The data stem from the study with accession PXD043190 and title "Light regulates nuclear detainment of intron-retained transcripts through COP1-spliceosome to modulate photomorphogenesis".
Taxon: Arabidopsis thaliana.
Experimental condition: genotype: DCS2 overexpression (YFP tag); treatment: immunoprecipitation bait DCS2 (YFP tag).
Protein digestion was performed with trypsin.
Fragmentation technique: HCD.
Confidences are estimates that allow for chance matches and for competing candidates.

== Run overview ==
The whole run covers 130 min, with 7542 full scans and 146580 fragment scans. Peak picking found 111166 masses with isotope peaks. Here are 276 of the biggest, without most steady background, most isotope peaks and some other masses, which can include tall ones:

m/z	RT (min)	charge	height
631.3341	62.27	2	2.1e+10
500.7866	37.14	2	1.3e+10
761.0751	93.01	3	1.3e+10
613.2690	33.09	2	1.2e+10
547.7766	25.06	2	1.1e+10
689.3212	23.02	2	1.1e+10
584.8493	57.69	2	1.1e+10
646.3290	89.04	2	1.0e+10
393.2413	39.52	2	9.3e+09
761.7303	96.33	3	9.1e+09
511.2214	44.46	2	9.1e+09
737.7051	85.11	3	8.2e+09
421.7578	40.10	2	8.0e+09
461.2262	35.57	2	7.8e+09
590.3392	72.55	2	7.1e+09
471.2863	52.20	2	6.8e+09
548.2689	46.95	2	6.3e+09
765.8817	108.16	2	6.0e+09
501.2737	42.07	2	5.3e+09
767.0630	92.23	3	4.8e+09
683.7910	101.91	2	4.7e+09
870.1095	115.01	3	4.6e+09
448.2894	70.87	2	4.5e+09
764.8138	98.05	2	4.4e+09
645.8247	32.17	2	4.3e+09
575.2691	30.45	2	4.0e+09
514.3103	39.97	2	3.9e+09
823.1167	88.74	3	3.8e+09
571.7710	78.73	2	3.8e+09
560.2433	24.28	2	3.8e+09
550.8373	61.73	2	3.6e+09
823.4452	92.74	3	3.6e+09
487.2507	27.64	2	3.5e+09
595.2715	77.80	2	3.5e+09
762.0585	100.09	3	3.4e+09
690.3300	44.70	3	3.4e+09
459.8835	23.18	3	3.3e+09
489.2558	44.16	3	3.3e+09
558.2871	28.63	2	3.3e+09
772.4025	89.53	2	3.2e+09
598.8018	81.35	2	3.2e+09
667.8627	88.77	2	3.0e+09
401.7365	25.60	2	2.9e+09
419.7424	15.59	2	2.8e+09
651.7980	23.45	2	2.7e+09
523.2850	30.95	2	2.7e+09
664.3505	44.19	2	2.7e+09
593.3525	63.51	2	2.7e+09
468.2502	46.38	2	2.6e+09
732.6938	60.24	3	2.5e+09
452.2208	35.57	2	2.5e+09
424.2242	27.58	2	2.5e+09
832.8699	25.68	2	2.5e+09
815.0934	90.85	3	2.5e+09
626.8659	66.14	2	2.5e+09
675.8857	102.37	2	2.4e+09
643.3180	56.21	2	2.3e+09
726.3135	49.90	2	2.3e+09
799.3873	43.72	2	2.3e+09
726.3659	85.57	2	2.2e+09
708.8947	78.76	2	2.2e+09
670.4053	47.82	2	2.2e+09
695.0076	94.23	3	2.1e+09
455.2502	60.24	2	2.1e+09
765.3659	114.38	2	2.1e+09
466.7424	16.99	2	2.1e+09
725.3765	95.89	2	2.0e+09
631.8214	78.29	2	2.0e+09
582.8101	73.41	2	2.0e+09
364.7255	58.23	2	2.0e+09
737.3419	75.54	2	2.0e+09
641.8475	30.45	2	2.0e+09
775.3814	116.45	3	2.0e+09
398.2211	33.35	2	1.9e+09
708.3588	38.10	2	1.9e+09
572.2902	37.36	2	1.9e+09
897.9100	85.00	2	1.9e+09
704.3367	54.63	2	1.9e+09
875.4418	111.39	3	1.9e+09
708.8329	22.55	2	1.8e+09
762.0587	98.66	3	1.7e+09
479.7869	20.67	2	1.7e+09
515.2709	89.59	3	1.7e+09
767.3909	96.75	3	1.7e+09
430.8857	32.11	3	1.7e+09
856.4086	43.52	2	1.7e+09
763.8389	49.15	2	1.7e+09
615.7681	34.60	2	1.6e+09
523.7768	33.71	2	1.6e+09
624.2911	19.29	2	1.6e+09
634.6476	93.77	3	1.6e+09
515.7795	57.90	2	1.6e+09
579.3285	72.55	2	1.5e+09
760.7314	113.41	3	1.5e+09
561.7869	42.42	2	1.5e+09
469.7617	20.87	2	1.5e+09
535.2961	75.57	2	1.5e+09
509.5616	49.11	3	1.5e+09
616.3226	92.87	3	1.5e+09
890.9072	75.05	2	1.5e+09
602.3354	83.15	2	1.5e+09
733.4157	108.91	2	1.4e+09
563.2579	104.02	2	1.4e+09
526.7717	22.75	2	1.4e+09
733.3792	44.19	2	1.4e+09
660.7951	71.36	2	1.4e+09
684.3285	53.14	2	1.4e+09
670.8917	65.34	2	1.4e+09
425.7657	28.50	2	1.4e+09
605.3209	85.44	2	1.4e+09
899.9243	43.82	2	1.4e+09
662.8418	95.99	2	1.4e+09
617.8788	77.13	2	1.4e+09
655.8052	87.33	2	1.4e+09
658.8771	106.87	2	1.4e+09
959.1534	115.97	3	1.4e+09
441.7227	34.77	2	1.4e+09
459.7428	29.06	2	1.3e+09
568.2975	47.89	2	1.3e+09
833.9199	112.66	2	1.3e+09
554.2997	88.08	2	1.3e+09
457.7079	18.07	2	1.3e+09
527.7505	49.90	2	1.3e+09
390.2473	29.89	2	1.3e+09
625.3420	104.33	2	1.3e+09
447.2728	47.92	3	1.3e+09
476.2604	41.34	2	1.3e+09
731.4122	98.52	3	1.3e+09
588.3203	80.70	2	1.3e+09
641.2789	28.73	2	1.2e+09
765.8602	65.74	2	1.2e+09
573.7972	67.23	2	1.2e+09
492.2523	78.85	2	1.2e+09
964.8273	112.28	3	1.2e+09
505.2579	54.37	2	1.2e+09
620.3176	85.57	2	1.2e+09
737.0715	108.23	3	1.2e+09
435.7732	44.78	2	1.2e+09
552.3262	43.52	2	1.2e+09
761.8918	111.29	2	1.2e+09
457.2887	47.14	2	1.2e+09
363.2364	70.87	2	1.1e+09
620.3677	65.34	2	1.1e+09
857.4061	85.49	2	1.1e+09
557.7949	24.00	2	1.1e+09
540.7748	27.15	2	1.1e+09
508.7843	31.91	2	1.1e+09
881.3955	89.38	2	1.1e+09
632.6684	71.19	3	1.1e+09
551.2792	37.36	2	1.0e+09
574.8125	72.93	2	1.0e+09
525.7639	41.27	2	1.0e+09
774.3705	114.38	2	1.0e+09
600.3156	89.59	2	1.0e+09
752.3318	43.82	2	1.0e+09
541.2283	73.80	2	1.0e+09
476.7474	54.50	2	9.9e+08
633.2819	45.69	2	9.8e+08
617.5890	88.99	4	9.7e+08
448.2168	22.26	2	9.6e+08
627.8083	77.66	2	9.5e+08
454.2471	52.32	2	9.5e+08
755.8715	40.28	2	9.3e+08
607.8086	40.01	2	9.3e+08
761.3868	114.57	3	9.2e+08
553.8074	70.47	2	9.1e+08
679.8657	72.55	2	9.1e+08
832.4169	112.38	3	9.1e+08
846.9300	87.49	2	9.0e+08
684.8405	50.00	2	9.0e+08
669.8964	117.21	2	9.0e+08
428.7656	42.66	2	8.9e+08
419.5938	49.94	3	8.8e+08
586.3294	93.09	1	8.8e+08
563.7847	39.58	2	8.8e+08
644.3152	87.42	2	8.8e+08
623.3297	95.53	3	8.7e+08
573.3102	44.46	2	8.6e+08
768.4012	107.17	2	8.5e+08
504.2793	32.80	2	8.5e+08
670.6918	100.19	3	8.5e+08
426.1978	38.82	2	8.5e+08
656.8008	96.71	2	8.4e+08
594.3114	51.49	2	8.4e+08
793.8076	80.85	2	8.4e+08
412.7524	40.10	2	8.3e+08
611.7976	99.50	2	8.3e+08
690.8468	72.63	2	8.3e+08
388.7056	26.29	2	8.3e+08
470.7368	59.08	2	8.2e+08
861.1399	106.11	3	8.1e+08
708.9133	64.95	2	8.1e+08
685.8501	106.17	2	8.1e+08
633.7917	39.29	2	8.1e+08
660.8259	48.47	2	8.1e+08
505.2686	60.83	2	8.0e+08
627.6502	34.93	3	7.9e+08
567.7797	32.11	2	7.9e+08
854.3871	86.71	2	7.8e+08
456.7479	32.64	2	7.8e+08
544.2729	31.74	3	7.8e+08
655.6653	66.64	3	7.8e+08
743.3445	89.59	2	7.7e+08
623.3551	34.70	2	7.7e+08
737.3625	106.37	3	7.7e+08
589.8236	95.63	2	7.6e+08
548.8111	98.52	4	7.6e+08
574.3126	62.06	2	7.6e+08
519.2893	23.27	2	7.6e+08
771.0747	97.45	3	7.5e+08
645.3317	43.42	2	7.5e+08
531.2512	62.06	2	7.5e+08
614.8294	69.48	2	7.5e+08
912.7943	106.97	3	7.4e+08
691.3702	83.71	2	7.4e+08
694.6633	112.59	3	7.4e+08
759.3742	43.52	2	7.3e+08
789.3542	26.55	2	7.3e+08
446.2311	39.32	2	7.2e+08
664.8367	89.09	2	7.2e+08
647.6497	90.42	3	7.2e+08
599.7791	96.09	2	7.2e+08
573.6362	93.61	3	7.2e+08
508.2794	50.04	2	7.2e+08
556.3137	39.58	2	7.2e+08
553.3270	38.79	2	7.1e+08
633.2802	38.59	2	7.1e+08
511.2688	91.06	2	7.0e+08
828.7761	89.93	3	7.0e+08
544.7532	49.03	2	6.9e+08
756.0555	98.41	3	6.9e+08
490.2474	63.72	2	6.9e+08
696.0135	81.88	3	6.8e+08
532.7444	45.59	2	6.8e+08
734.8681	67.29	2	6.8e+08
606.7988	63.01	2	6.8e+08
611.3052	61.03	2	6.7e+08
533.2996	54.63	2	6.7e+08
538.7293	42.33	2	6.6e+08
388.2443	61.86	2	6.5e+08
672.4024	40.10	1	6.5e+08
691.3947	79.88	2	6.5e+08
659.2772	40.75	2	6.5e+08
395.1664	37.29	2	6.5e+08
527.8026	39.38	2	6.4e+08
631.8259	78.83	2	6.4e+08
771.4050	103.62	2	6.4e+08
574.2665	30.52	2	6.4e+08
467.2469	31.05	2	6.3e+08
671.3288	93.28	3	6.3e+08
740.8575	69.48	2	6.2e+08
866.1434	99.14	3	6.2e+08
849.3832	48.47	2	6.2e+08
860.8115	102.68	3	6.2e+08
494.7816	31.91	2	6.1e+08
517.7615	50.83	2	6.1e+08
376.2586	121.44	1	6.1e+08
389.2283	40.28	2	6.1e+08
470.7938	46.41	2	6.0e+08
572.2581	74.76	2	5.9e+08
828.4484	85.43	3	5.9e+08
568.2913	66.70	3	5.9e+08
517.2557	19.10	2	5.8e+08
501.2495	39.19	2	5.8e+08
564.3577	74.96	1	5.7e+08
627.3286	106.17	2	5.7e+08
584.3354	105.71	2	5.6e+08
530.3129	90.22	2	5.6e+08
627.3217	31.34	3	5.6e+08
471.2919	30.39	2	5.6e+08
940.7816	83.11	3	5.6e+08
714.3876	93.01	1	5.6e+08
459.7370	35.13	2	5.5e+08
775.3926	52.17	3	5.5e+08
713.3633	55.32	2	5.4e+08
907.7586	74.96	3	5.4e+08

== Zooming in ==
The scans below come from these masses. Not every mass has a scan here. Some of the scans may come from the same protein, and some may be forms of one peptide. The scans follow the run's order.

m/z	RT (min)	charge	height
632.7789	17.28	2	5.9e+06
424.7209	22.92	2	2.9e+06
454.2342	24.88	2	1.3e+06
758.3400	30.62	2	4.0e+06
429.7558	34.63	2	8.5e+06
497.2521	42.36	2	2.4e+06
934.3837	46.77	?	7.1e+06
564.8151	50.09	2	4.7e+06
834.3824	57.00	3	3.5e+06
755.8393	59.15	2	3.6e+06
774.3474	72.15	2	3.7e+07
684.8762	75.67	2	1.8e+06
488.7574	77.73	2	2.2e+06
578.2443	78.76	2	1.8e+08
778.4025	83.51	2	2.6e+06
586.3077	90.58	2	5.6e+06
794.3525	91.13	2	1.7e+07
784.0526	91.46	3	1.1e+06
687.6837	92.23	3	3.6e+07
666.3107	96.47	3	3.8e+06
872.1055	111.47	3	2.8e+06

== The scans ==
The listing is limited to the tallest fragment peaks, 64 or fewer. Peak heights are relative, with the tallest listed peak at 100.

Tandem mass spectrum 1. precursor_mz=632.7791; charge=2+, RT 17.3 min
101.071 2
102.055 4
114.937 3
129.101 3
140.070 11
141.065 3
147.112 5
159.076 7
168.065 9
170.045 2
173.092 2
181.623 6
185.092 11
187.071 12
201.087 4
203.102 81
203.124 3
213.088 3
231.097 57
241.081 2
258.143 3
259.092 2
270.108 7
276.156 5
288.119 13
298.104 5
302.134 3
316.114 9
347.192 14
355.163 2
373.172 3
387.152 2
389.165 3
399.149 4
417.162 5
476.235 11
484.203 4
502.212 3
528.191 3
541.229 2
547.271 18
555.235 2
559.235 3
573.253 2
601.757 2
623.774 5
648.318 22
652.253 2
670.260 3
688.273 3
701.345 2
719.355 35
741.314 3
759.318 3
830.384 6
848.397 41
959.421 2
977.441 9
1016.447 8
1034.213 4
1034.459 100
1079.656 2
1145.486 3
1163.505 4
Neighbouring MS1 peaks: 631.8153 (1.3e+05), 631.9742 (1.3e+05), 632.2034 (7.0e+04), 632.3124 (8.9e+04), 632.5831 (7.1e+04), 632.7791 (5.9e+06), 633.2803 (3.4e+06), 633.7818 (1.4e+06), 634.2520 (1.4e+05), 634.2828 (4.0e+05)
Interpretation: TEGEEATAEAEK
Estimated probability: 0.99
Annotation:
102.055 → imm. E
129.101 → y1-H2O
147.112 → y1
159.076 → int(EG-CO)
173.092 → int(AT)
187.071 → int(EG)
201.087 → int(EA)
203.102 → a2
213.088 → b2-H2O
231.097 → b2
241.081 → int(EE-H2O)
258.143 → y2-H2O
259.092 → int(EE)
270.108 → b3-H2O
276.156 → y2
288.119 → b3
298.104 → int(EGE-H2O)
302.134 → int(EAT)
316.114 → int(EGE)
347.192 → y3
373.172 → int(EATA)
387.152 → int(GEEA)
389.165 → a4
399.149 → b4-H2O
417.162 → b4
476.235 → y4
528.191 → b5-H2O
547.271 → y5
573.253 → y11-H2O^2
623.774 → parent-H2O^2
648.318 → y6
701.345 → y7-H2O
719.355 → y7
830.384 → y8-H2O
848.397 → y8
959.421 → y9-H2O
977.441 → y9
1016.447 → y10-H2O
1034.459 → y10
1145.486 → y11-H2O
1163.505 → y11

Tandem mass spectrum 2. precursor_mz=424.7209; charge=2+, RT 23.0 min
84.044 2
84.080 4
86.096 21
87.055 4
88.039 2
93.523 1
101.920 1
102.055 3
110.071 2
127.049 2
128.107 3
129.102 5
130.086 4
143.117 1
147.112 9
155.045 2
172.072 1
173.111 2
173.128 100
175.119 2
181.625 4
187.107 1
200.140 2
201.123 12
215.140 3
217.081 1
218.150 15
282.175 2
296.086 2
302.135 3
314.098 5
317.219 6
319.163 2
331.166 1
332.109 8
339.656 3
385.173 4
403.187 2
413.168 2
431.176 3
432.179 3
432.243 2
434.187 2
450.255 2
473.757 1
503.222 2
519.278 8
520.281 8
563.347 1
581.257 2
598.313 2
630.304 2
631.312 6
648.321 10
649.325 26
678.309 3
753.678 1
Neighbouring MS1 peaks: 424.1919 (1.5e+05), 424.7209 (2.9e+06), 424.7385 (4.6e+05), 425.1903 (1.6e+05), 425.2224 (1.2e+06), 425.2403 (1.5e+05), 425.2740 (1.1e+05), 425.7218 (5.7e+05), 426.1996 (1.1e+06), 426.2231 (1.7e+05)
Interpretation: SLESDVAK
Estimated probability: 0.99
Annotation:
84.044 → imm. E-H2O
84.080 → imm. K-NH3
86.096 → imm. L/I
88.039 → imm. D
102.055 → imm. E
129.102 → y1-H2O
130.086 → y1-NH3
147.112 → y1
173.128 → a2
200.140 → y2-H2O
201.123 → b2
217.081 → int(ES)
218.150 → y2
302.135 → int(SDV)
314.098 → int(ESD-H2O)
317.219 → y3
332.109 → int(ESD)
431.176 → int(ESDV)
432.243 → y4
519.278 → y5
630.304 → y6-H2O
648.321 → y6

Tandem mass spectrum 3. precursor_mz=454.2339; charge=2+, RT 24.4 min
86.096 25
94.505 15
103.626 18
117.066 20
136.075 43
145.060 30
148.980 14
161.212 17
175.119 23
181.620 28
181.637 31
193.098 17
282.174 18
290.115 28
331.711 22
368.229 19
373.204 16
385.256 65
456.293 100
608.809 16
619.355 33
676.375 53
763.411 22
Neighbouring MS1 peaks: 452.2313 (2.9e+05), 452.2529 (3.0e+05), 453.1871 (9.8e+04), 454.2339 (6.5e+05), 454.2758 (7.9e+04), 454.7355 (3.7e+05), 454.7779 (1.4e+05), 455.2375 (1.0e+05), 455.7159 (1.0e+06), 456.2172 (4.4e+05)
Interpretation: GSSGYAPIR
Estimated probability: 0.99
Annotation:
86.096 → imm. L/I
117.066 → a2
136.075 → imm. Y
145.060 → b2
175.119 → y1
368.229 → y3-NH3
373.204 → y7-H2O^2
385.256 → y3
456.293 → y4
619.355 → y5
676.375 → y6
763.411 → y7

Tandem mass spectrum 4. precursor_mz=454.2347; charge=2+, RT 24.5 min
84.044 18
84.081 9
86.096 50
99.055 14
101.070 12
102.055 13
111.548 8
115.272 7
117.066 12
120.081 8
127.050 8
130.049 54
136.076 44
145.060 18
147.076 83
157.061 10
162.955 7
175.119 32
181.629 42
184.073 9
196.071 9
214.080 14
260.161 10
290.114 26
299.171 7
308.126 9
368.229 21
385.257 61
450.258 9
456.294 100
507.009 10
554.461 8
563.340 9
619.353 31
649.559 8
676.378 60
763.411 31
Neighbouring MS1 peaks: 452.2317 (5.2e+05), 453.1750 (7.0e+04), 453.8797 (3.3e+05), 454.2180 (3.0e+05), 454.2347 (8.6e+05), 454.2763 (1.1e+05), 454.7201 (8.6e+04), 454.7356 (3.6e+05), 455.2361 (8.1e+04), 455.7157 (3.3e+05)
The same precursor as scan 3 and at about the same time. Recurring here: scan 3's b2, y1, y3, y4, y5, y6 and y7.
Interpretation: GSSGYAPIR
Estimated probability: 0.99
Annotation:
86.096 → imm. L/I
117.066 → a2
127.050 → b2-H2O
136.076 → imm. Y
145.060 → b2
175.119 → y1
214.080 → b3-H2O
290.114 → int(SGY-H2O)
308.126 → int(SGY)
368.229 → y3-NH3
385.257 → y3
456.294 → y4
619.353 → y5
676.378 → y6
763.411 → y7

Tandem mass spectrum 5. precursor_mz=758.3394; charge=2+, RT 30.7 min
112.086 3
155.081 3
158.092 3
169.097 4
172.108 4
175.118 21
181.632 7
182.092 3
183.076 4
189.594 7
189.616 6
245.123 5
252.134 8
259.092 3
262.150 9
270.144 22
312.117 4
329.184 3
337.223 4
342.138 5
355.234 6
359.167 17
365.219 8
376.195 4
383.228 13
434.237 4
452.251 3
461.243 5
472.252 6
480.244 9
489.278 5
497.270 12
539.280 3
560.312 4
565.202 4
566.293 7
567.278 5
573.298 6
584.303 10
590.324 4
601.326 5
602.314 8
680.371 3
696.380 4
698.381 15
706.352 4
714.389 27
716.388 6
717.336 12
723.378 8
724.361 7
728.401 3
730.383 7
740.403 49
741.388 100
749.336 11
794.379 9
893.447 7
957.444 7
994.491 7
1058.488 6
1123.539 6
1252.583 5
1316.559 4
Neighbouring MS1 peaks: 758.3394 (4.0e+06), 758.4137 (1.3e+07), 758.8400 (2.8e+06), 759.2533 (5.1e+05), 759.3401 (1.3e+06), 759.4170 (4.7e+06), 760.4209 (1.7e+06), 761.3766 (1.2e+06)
Interpretation: QAEETYSM(ox)VTANR
Estimated probability: 0.90
Annotation:
112.086 → imm. R-NH3
158.092 → y1-NH3
172.108 → a2
175.118 → y1
182.092 → b2-H2O
183.076 → b2-NH3
312.117 → b3-NH3
461.243 → y4
560.312 → y5
730.383 → y7-CH4SO
749.336 → parent-H2O^2
794.379 → y7
893.447 → y8-CH4SO
957.444 → y8
994.491 → y9-CH4SO
1058.488 → y9
1123.539 → y10-CH4SO

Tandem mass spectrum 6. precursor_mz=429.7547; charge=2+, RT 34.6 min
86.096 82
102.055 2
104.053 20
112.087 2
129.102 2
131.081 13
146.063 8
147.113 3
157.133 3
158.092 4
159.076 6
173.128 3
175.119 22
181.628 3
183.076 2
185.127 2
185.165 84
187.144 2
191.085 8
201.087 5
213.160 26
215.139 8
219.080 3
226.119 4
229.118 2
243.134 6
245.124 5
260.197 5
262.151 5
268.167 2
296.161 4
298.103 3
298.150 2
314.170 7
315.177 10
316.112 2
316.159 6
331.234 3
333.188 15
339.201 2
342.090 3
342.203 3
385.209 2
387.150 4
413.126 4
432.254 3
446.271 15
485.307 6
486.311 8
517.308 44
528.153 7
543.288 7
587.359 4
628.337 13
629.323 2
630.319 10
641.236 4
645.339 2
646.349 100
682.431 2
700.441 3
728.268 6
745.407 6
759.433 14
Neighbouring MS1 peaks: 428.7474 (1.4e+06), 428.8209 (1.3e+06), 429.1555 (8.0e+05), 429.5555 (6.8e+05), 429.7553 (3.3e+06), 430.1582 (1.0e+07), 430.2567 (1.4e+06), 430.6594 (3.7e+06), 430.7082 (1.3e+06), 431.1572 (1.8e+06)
Interpretation: VLEAIASR
Estimated probability: 0.99
Annotation:
86.096 → imm. L/I
102.055 → imm. E
112.087 → imm. R-NH3
131.081 → int(AS-CO)
157.133 → int(AI-CO)
158.092 → y1-NH3
159.076 → int(AS)
175.119 → y1
183.076 → int(EA-H2O)
185.127 → int(AI)
185.165 → a2
201.087 → int(EA)
213.160 → b2
215.139 → int(LE-CO)
243.134 → int(LE)
245.124 → y2-NH3
262.151 → y2
296.161 → int(LEA-H2O)
314.170 → int(LEA)
315.177 → y3-H2O
316.159 → y3-NH3
333.188 → y3
342.203 → b3
385.209 → int(EAIA)
446.271 → y4
517.308 → y5
628.337 → y6-H2O
629.323 → y6-NH3
646.349 → y6
759.433 → y7

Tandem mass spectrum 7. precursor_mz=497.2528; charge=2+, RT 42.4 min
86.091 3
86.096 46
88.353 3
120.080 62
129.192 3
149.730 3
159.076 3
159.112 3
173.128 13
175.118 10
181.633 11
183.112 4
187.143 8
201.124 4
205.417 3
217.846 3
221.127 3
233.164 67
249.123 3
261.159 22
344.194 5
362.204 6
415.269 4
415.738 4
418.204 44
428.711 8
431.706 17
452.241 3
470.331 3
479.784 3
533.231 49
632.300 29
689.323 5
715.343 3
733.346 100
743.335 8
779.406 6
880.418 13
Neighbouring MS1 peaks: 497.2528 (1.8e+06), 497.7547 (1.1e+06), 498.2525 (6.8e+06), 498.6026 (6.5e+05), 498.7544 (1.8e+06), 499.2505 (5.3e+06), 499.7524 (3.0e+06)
Interpretation: LFTVDGGER
Estimated probability: 0.99
Annotation:
86.096 → imm. L/I
120.080 → imm. F
173.128 → int(TV-CO)
175.118 → y1
183.112 → int(TV-H2O)
201.124 → int(TV)
221.127 → int(FT-CO)
233.164 → a2
249.123 → int(FT)
261.159 → b2
344.194 → b3-H2O
362.204 → b3
418.204 → y4
431.706 → y8-H2O^2
533.231 → y5
632.300 → y6
733.346 → y7
880.418 → y8

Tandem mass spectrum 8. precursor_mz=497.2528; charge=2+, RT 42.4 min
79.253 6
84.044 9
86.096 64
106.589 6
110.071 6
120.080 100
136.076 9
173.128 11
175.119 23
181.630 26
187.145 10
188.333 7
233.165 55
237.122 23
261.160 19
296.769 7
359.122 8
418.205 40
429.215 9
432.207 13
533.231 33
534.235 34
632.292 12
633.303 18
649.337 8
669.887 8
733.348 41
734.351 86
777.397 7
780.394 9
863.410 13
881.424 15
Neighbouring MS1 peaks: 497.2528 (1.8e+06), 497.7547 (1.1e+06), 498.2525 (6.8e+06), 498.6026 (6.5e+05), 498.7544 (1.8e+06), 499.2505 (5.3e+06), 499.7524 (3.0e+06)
Same precursor as scan 7 and at about the same time. Recurring here: that scan's b2, y1, y4, y5 and y7.
Interpretation: LFTVDGGER
Estimated probability: 0.99
Annotation:
84.044 → imm. E-H2O
86.096 → imm. L/I
120.080 → imm. F
175.119 → y1
233.165 → a2
261.160 → b2
359.122 → int(DGGE)
418.205 → y4
533.231 → y5
733.348 → y7

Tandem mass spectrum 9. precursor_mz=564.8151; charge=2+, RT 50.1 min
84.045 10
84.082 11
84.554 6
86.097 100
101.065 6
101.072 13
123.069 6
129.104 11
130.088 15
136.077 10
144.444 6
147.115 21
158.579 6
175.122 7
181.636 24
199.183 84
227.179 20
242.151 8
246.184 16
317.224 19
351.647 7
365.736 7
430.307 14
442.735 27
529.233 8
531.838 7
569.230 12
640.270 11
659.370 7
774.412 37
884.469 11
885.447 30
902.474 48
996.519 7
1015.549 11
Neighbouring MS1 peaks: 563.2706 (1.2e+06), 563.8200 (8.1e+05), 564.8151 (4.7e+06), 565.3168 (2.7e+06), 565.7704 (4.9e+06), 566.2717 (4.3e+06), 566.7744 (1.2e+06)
Interpretation: LLQDNDLAVK
Estimated probability: 0.99
Annotation:
84.045 → imm. Q-NH3
84.082 → imm. K-NH3
86.097 → imm. L/I
101.072 → imm. Q
129.104 → y1-H2O
130.088 → y1-NH3
147.115 → y1
199.183 → a2
227.179 → b2
242.151 → int(LQ)
246.184 → y2
317.224 → y3
430.307 → y4
442.735 → y8-H2O^2
659.370 → y6
774.412 → y7
884.469 → y8-H2O
885.447 → y8-NH3
902.474 → y8
1015.549 → y9

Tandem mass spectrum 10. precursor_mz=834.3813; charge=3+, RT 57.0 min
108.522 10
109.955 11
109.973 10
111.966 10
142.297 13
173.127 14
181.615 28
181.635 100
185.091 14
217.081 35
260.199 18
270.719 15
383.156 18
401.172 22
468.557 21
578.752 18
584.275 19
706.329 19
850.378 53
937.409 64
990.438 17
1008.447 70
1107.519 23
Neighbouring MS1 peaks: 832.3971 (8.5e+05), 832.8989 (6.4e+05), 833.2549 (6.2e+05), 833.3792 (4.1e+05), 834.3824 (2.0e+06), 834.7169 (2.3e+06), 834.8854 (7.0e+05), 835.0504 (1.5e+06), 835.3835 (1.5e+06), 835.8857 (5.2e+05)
Interpretation: SETTADAAAATTTTTVASGSSDEDLK
Estimated probability: 0.90
Annotation:
217.081 → b2
260.199 → y2
401.172 → b4-H2O
706.329 → y6
850.378 → y8
937.409 → y9
990.438 → b11
1008.447 → y10
1107.519 → y11

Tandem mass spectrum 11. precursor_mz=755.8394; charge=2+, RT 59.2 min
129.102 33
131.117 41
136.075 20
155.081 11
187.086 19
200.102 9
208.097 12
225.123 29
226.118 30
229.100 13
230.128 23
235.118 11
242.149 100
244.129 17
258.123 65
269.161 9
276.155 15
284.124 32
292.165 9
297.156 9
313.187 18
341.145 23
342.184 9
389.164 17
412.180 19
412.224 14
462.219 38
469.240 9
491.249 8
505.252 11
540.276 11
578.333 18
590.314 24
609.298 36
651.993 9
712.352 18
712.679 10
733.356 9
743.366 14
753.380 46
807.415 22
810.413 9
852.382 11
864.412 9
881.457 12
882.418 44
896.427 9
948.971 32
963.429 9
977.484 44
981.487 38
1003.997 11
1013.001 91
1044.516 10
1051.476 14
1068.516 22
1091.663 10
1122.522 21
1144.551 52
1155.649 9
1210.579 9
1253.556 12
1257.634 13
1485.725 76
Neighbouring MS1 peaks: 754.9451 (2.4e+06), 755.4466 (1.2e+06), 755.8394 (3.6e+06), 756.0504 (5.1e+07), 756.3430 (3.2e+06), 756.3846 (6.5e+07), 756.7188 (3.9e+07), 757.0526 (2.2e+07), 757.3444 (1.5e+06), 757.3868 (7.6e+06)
Interpretation: AWMAAQDQPHENL
Estimated probability: 0.85
Annotation:
230.128 → a2
258.123 → b2
389.164 → b3
609.298 → y5
852.382 → y7
1051.476 → y9
1122.522 → y10
1253.556 → y11

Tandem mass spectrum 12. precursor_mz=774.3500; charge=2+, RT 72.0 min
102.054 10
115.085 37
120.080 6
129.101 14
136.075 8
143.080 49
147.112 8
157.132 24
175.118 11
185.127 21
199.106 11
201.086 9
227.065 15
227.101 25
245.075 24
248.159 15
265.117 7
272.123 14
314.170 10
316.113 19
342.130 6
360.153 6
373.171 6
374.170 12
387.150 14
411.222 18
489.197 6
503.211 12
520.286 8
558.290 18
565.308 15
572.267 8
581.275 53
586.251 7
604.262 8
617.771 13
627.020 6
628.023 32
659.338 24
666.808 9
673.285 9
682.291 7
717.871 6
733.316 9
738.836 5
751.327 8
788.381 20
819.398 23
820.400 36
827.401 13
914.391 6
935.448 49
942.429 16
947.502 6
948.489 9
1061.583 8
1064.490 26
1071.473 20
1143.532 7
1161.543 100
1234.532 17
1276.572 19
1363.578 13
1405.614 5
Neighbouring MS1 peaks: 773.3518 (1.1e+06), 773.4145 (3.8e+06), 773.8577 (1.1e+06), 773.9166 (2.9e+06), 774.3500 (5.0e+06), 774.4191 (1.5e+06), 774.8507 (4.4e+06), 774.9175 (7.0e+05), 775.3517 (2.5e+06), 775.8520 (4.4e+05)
Interpretation: AAEDPEFETFYTK
Estimated probability: 0.99
Annotation:
102.054 → imm. E
115.085 → a2
120.080 → imm. F
129.101 → y1-H2O
136.075 → imm. Y
143.080 → b2
147.112 → y1
199.106 → int(PE-CO)
201.086 → int(AE)
227.065 → int(ED-H2O)
227.101 → int(PE)
245.075 → int(ED)
248.159 → y2
265.117 → int(YT)
272.123 → b3
316.113 → int(AED)
342.130 → int(EDP)
374.170 → int(PEF)
387.150 → b4
411.222 → y3
489.197 → int(DPEF)
503.211 → int(PEFE)
558.290 → y4
572.267 → y9-H2O^2
581.275 → y9^2
604.262 → int(PEFET)
659.338 → y5
751.327 → int(PEFETF)
788.381 → y6
935.448 → y7
1064.490 → y8
1143.532 → y9-H2O
1161.543 → y9
1276.572 → y10
1405.614 → y11

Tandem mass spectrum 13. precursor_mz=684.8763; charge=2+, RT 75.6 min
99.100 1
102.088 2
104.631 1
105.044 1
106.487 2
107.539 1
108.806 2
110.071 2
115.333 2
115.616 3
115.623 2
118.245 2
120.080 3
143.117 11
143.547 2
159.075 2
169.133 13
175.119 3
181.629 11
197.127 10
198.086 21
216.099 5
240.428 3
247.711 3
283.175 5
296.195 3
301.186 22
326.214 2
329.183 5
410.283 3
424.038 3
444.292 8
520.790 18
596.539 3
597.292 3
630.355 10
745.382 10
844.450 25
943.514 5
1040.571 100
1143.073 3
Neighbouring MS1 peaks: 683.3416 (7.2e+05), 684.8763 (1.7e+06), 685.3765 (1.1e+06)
Interpretation: ASGIPVVDADVVAR
Estimated probability: 0.99
Annotation:
159.075 → b2
169.133 → int(PV-CO)
175.119 → y1
197.127 → int(PV)
198.086 → b3-H2O
216.099 → b3
296.195 → int(PVV)
301.186 → a4
329.183 → b4
444.292 → y4
520.790 → y10^2
630.355 → y6
745.382 → y7
844.450 → y8
943.514 → y9
1040.571 → y10

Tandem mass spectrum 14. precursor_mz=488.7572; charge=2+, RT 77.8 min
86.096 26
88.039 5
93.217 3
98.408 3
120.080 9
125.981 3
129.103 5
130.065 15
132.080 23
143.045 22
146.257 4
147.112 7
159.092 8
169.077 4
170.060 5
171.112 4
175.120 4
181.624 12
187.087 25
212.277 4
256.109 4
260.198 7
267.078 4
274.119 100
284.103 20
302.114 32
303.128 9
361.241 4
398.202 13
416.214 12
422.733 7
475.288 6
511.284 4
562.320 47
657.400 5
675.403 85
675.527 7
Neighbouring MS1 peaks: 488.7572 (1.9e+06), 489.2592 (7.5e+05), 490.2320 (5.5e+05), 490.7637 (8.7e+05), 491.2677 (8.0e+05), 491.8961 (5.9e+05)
Interpretation: DWLSNTLK
Estimated probability: 0.99
Annotation:
86.096 → imm. L/I
88.039 → a1
129.103 → y1-H2O
147.112 → y1
159.092 → imm. W
260.198 → y2
274.119 → a2
284.103 → b2-H2O
302.114 → b2
303.128 → int(SNT)
361.241 → y3
416.214 → int(LSNT)
422.733 → y7-NH3^2
475.288 → y4
562.320 → y5
657.400 → y6-H2O
675.403 → y6

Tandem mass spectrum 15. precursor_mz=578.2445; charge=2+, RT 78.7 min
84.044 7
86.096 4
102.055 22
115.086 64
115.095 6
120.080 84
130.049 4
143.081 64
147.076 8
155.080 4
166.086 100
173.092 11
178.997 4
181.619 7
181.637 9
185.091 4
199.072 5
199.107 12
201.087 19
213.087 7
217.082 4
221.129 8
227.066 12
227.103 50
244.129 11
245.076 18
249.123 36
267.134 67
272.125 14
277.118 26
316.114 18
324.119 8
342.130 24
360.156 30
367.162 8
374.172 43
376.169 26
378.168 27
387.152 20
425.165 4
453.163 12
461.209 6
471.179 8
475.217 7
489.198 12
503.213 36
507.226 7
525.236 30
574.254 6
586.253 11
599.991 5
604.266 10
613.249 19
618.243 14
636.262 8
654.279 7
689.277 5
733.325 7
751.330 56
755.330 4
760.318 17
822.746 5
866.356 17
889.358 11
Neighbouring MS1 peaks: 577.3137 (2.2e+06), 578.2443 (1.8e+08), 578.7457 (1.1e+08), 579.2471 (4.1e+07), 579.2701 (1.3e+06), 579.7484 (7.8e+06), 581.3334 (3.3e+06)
Relative to scan 12, this peptide measures about 392.21 Da lighter. The peaks in common include scan 12's b2, b3 and b4. Shifted by that mass: scan 12's y5 to 267.134 (y2 here).
Interpretation: AAEDPEFETF
Estimated probability: 0.99
Annotation:
84.044 → imm. E-H2O
102.055 → imm. E
115.086 → a2
120.080 → imm. F
143.081 → b2
166.086 → y1
173.092 → int(AE-CO)
185.091 → int(DP-CO)
199.107 → int(PE-CO)
201.087 → int(AE)
213.087 → int(DP)
217.082 → int(ED-CO)
227.066 → int(ED-H2O)
227.103 → int(PE)
244.129 → a3
245.076 → int(ED)
249.123 → y2-H2O
267.134 → y2
272.125 → b3
277.118 → int(EF)
316.114 → int(AED)
324.119 → int(EDP-H2O)
342.130 → int(EDP)
374.172 → int(PEF)
378.168 → y3-H2O
387.152 → b4
489.198 → int(DPEF)
503.213 → int(PEFE)
525.236 → y4-H2O
604.266 → int(PEFET)
613.249 → b6
654.279 → y5-H2O
751.330 → y6-H2O
760.318 → b7
866.356 → y7-H2O
889.358 → b8

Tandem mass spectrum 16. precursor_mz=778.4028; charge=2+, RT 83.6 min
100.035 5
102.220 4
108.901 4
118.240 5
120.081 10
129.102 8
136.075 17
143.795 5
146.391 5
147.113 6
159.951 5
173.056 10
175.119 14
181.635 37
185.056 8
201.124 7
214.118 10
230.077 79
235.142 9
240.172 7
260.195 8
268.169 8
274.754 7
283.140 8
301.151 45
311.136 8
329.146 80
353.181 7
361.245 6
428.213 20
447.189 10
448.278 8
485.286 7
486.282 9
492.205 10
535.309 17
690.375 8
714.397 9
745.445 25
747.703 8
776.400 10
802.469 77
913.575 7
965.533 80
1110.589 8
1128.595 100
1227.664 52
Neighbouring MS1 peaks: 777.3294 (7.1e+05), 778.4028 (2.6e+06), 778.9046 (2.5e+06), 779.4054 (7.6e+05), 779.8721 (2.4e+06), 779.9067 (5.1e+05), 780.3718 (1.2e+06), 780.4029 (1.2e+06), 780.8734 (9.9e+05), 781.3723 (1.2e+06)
Interpretation: DGGVVYYGPISSTIK
Estimated probability: 0.99
Annotation:
129.102 → y1-H2O
136.075 → imm. Y
147.113 → y1
173.056 → b2
201.124 → int(IS)
214.118 → int(GGV)
230.077 → b3
260.195 → y2
301.151 → a4
311.136 → b4-H2O
329.146 → b4
361.245 → y3
428.213 → b5
448.278 → y4
535.309 → y5
745.445 → y7
802.469 → y8
965.533 → y9
1110.589 → y10-H2O
1128.595 → y10
1227.664 → y11

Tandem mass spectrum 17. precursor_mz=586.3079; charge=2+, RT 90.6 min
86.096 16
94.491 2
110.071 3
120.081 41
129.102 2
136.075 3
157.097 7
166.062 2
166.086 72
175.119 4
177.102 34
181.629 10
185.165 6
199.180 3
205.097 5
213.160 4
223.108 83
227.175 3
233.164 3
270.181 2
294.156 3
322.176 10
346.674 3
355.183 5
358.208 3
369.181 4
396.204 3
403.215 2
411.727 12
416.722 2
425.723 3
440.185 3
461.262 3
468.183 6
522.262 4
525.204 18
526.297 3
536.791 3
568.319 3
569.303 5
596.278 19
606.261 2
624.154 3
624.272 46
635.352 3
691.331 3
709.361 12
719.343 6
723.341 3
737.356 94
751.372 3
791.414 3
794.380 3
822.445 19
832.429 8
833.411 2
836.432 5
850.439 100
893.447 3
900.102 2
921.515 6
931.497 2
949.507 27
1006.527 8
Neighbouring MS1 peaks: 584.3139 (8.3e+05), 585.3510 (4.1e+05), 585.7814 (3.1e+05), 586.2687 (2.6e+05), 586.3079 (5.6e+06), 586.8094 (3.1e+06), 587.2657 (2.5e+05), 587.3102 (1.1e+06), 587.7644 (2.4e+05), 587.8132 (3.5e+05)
Interpretation: SQDHGVLLVGF
Estimated probability: 0.99
Annotation:
86.096 → imm. L/I
110.071 → imm. H
120.081 → imm. F
129.102 → int(GV-CO)
157.097 → int(GV)
166.086 → y1
185.165 → int(VL-CO)
199.180 → int(LL-CO)
205.097 → y2-H2O
213.160 → int(VL)
223.108 → y2
227.175 → int(LL)
270.181 → int(GVL)
294.156 → int(HGV)
322.176 → y3
369.181 → b7^2
416.722 → b8-H2O^2
425.723 → b8^2
440.185 → a4
468.183 → b4
525.204 → b5
596.278 → a6
606.261 → b6-H2O
624.272 → b6
709.361 → a7
719.343 → b7-H2O
737.356 → b7
822.445 → a8
832.429 → b8-H2O
833.411 → b8-NH3
850.439 → b8
921.515 → a9
931.497 → b9-H2O
949.507 → b9
1006.527 → b10

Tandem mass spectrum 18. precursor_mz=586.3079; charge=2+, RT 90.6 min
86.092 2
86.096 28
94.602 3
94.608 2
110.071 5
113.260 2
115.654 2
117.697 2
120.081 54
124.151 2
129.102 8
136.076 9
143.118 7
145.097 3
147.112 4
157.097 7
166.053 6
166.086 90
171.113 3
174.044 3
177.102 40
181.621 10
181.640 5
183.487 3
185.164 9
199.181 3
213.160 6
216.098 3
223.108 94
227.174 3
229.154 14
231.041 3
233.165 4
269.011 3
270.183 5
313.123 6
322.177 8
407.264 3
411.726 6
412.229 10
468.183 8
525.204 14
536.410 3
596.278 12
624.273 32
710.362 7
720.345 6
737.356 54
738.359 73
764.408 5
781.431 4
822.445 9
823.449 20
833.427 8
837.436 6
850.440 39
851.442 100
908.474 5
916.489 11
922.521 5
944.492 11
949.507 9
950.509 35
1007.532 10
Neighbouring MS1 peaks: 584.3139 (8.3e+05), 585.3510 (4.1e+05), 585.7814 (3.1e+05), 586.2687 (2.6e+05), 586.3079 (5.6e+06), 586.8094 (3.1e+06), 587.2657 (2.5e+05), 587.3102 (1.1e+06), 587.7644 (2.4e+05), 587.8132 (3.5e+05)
The same precursor as scan 17 and at about the same time. Shared peaks include scan 17's b5, b6, b7, b8, b9, y1, y2 and y3.
Interpretation: SQDHGVLLVGF
Estimated probability: 0.99
Annotation:
86.096 → imm. L/I
110.071 → imm. H
120.081 → imm. F
129.102 → int(GV-CO)
157.097 → int(GV)
166.086 → y1
185.164 → int(VL-CO)
199.181 → int(LL-CO)
213.160 → int(VL)
216.098 → b2
223.108 → y2
227.174 → int(LL)
270.183 → int(GVL)
322.177 → y3
468.183 → b4
525.204 → b5
596.278 → a6
624.273 → b6
737.356 → b7
822.445 → a8
850.440 → b8
949.507 → b9

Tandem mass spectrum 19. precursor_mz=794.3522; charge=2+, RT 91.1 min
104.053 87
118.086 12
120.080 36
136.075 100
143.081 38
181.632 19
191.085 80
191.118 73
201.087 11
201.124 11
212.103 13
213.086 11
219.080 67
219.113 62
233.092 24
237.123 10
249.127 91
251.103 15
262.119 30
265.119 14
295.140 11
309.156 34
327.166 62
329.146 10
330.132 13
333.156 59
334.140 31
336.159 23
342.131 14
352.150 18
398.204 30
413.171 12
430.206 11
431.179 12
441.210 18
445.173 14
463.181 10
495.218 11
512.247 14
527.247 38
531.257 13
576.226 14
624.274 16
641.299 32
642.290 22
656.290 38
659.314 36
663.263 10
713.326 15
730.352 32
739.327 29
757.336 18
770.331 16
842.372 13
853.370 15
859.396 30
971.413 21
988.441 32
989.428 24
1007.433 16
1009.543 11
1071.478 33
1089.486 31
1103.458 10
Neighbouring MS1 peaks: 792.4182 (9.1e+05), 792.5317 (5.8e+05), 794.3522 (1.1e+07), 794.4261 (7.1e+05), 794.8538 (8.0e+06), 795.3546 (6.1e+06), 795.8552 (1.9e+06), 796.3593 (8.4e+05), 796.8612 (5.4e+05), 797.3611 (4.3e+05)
Interpretation: AFNPTQAEETYSMV
Estimated probability: 0.99
Annotation:
104.053 → imm. M
118.086 → y1
120.080 → imm. F
136.075 → imm. Y
191.085 → int(SM-CO)
191.118 → a2
201.087 → int(AE)
212.103 → int(NP)
219.080 → int(SM)
219.113 → b2
233.092 → int(YS-H2O)
237.123 → int(TY-CO)
249.127 → y2
251.103 → int(YS)
262.119 → int(FN)
265.119 → int(TY)
309.156 → int(PTQ-H2O)
327.166 → int(PTQ)
329.146 → int(QAE)
330.132 → int(AEE)
333.156 → b3
334.140 → int(TYS-H2O)
336.159 → y3
352.150 → int(TYS)
398.204 → int(PTQA)
430.206 → b4
431.179 → int(AEET)
441.210 → int(NPTQ)
527.247 → int(PTQAE)
531.257 → b5
641.299 → b6-H2O
642.290 → b6-NH3
656.290 → int(PTQAEE)
659.314 → b6
713.326 → b7-NH3
730.352 → b7
842.372 → b8-NH3
859.396 → b8
971.413 → b9-NH3
988.441 → b9
1071.478 → b10-H2O
1089.486 → b10

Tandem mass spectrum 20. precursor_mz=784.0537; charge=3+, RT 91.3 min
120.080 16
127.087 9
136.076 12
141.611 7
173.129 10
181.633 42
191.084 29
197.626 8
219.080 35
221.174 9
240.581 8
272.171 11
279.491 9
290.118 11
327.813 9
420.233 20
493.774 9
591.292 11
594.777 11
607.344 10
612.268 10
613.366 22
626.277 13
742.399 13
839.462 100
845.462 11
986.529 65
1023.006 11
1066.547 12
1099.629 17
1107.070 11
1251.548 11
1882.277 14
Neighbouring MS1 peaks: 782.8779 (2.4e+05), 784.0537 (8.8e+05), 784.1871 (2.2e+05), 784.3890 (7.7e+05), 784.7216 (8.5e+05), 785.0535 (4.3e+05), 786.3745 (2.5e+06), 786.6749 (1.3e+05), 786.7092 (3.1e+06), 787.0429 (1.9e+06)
Interpretation: M(ox)AAQDQPHENLIFPEEVLPR
Estimated probability: 0.90
Annotation:
120.080 → imm. F
191.084 → a2
219.080 → b2
272.171 → y2
290.118 → b3
420.233 → y7^2
493.774 → y8^2
591.292 → int(PHENL)
613.366 → y5
626.277 → b11^2
742.399 → y6
839.462 → y7
845.462 → y14^2
986.529 → y8
1066.547 → y18^2
1099.629 → y9
1251.548 → b11

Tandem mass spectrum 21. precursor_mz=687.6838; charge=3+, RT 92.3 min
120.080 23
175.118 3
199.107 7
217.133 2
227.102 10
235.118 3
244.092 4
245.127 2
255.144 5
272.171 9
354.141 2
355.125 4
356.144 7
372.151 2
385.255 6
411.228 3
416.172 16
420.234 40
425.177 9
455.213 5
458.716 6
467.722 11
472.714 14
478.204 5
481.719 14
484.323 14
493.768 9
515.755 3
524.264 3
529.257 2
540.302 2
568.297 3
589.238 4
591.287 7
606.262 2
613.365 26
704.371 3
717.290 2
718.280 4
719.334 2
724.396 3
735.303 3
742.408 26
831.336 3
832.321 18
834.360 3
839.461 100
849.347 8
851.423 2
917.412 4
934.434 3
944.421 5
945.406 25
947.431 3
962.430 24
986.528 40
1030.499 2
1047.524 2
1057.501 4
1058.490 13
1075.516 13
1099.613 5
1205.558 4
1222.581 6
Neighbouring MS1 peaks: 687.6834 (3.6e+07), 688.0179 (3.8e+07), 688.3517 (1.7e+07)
Against scan 20, this peptide measures about 289.11 Da lighter. Recurring here: scan 20's y2, y5, y6, y7, y7^2, y8, y8^2 and y9. Shifted by that mass, divided by the ion's charge: scan 20's b11 to 962.430 (b8 here), b11^2 to 481.719 (b8^2 here).
Interpretation: QDQPHENLIFPEEVLPR
Estimated probability: 0.99
Annotation:
120.080 → imm. F
175.118 → y1
199.107 → int(PE-CO)
217.133 → int(FP-CO)
227.102 → int(PE)
235.118 → int(PH)
244.092 → b2
245.127 → int(FP)
255.144 → y2-NH3
272.171 → y2
354.141 → b3-H2O
355.125 → b3-NH3
356.144 → int(PEE)
372.151 → b3
385.255 → y3
411.228 → y7-H2O^2
416.172 → b7-H2O^2
420.234 → y7^2
425.177 → b7^2
455.213 → int(PEEV)
472.714 → b8-H2O^2
478.204 → int(DQPH)
481.719 → b8^2
484.323 → y4
493.768 → y8^2
529.257 → b9-H2O^2
568.297 → int(PEEVL)
589.238 → b5-NH3
591.287 → int(PHENL)
606.262 → b5
613.365 → y5
704.371 → int(PHENLI)
717.290 → b6-H2O
718.280 → b6-NH3
724.396 → y6-H2O
735.303 → b6
742.408 → y6
831.336 → b7-H2O
832.321 → b7-NH3
839.461 → y7
849.347 → b7
934.434 → a8
944.421 → b8-H2O
945.406 → b8-NH3
962.430 → b8
986.528 → y8
1047.524 → a9
1057.501 → b9-H2O
1058.490 → b9-NH3
1075.516 → b9
1099.613 → y9
1205.558 → b10-NH3
1222.581 → b10

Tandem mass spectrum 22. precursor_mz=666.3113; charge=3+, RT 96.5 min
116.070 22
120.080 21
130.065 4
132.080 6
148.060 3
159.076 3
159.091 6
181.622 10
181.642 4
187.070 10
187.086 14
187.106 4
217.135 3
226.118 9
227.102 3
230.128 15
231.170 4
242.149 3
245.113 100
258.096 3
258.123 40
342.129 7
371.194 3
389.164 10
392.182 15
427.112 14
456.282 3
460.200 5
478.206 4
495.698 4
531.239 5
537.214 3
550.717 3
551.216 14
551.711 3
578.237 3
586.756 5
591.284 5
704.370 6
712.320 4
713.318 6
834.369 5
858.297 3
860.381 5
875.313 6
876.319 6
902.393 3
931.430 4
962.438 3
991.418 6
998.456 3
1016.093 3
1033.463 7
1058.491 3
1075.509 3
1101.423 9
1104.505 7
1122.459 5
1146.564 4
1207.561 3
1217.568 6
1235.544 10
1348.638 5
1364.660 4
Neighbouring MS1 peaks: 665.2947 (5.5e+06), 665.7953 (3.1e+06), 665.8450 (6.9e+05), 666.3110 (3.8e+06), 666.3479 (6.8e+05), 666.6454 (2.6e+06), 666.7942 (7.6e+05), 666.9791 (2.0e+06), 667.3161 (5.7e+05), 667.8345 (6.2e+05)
Interpretation: AWMAAQDQPHENLIFPE
Estimated probability: 0.99
Annotation:
120.080 → imm. F
148.060 → y1
159.091 → imm. W
226.118 → int(QP)
227.102 → y2-H2O
230.128 → a2
245.113 → y2
258.123 → b2
389.164 → b3
392.182 → y3
460.200 → b4
478.206 → int(DQPH)
531.239 → b5
591.284 → int(PHENL)
704.370 → int(PHENLI)

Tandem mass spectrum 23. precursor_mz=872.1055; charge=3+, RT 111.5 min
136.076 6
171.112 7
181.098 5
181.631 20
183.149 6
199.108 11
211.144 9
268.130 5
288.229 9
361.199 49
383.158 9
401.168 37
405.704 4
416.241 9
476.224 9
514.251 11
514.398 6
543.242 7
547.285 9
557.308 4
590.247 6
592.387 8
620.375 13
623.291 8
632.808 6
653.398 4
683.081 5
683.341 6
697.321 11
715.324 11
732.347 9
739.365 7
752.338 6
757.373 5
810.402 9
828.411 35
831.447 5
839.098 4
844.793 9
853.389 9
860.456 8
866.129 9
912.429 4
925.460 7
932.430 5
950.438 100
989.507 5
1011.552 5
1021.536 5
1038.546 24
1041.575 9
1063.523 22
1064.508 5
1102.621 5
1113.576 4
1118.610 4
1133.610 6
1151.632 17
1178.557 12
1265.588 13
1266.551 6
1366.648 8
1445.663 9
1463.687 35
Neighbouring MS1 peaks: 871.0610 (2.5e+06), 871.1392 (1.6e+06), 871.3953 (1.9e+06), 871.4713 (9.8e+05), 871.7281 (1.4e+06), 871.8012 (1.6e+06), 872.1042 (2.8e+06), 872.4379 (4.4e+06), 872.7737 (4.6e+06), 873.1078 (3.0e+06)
Interpretation: LPTDTQTAPILPTSDLPTEFDWR
Estimated probability: 0.99
Annotation:
171.112 → int(PT-CO)
181.098 → int(PT-H2O)
183.149 → a2
199.108 → int(PT)
211.144 → b2
361.199 → y2
401.168 → int(PTSD)
476.224 → y3
514.251 → int(PTSDL)
543.242 → int(PTDTQ)
590.247 → int(PTEFD)
623.291 → y4
732.347 → y12^2
739.365 → b7-H2O
752.338 → y5
757.373 → b7
810.402 → b8-H2O
828.411 → b8
853.389 → y6
925.460 → b9
932.430 → y7-H2O
950.438 → y7
1021.536 → b10-NH3
1038.546 → b10
1063.523 → y8
1133.610 → b11-H2O
1151.632 → b11
1178.557 → y9
1265.588 → y10
1366.648 → y11
1445.663 → y12-H2O
1463.687 → y12

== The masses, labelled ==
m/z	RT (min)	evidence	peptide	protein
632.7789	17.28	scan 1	TEGEEATAEAEK	PMD2
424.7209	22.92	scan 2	SLESDVAK	PMD2
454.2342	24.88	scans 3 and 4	GSSGYAPIR	RD19C
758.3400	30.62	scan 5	QAEETYSM(ox)VTANR	psbD
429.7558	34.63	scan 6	VLEAIASR	PMD2
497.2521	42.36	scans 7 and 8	LFTVDGGER	PHB3
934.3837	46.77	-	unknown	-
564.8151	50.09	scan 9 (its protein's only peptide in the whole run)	LLQDNDLAVK	Importin N-terminal domain-containing protein (A0A178VK82) (rests on one peptide)
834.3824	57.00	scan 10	SETTADAAAATTTTTVASGSSDEDLK	SKP1B
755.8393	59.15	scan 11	AWMAAQDQPHENL	psbD
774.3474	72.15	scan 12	AAEDPEFETFYTK	psbD
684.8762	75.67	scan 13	ASGIPVVDADVVAR	COAE
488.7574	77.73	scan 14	DWLSNTLK	ARF3
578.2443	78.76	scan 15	AAEDPEFETF	psbD
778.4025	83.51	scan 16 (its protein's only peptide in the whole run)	DGGVVYYGPISSTIK	Transmembrane protein (A0A178VR57) (rests on one peptide)
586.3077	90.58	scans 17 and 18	SQDHGVLLVGF	RD19C
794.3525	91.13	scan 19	AFNPTQAEETYSMV	psbD
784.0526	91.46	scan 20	M(ox)AAQDQPHENLIFPEEVLPR	psbD
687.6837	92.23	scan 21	QDQPHENLIFPEEVLPR	psbD
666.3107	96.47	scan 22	AWMAAQDQPHENLIFPE	psbD
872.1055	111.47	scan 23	LPTDTQTAPILPTSDLPTEFDWR	RD19C

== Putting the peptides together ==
- Scans 1, 2 and 6: 3 peptides of Peroxisomal and mitochondrial division factor 2 (PMD2, Q9SHJ6). These scans cover residues 96-103, 123-134 and 215-222 of its 323 residues.
- Scans 3, 4, 17, 18 and 23: 3 peptides of Probable cysteine protease RD19C (RD19C, Q9SUL1). These scans cover residues 125-147 and 304-323 of its 373 residues.
- Scans 5, 11, 12, 15, 19, 20, 21 and 22: 8 peptides of Photosystem II D2 protein (psbD, P56761). These scans cover residues 235-252, 306-318 and 328-349 of its 353 residues.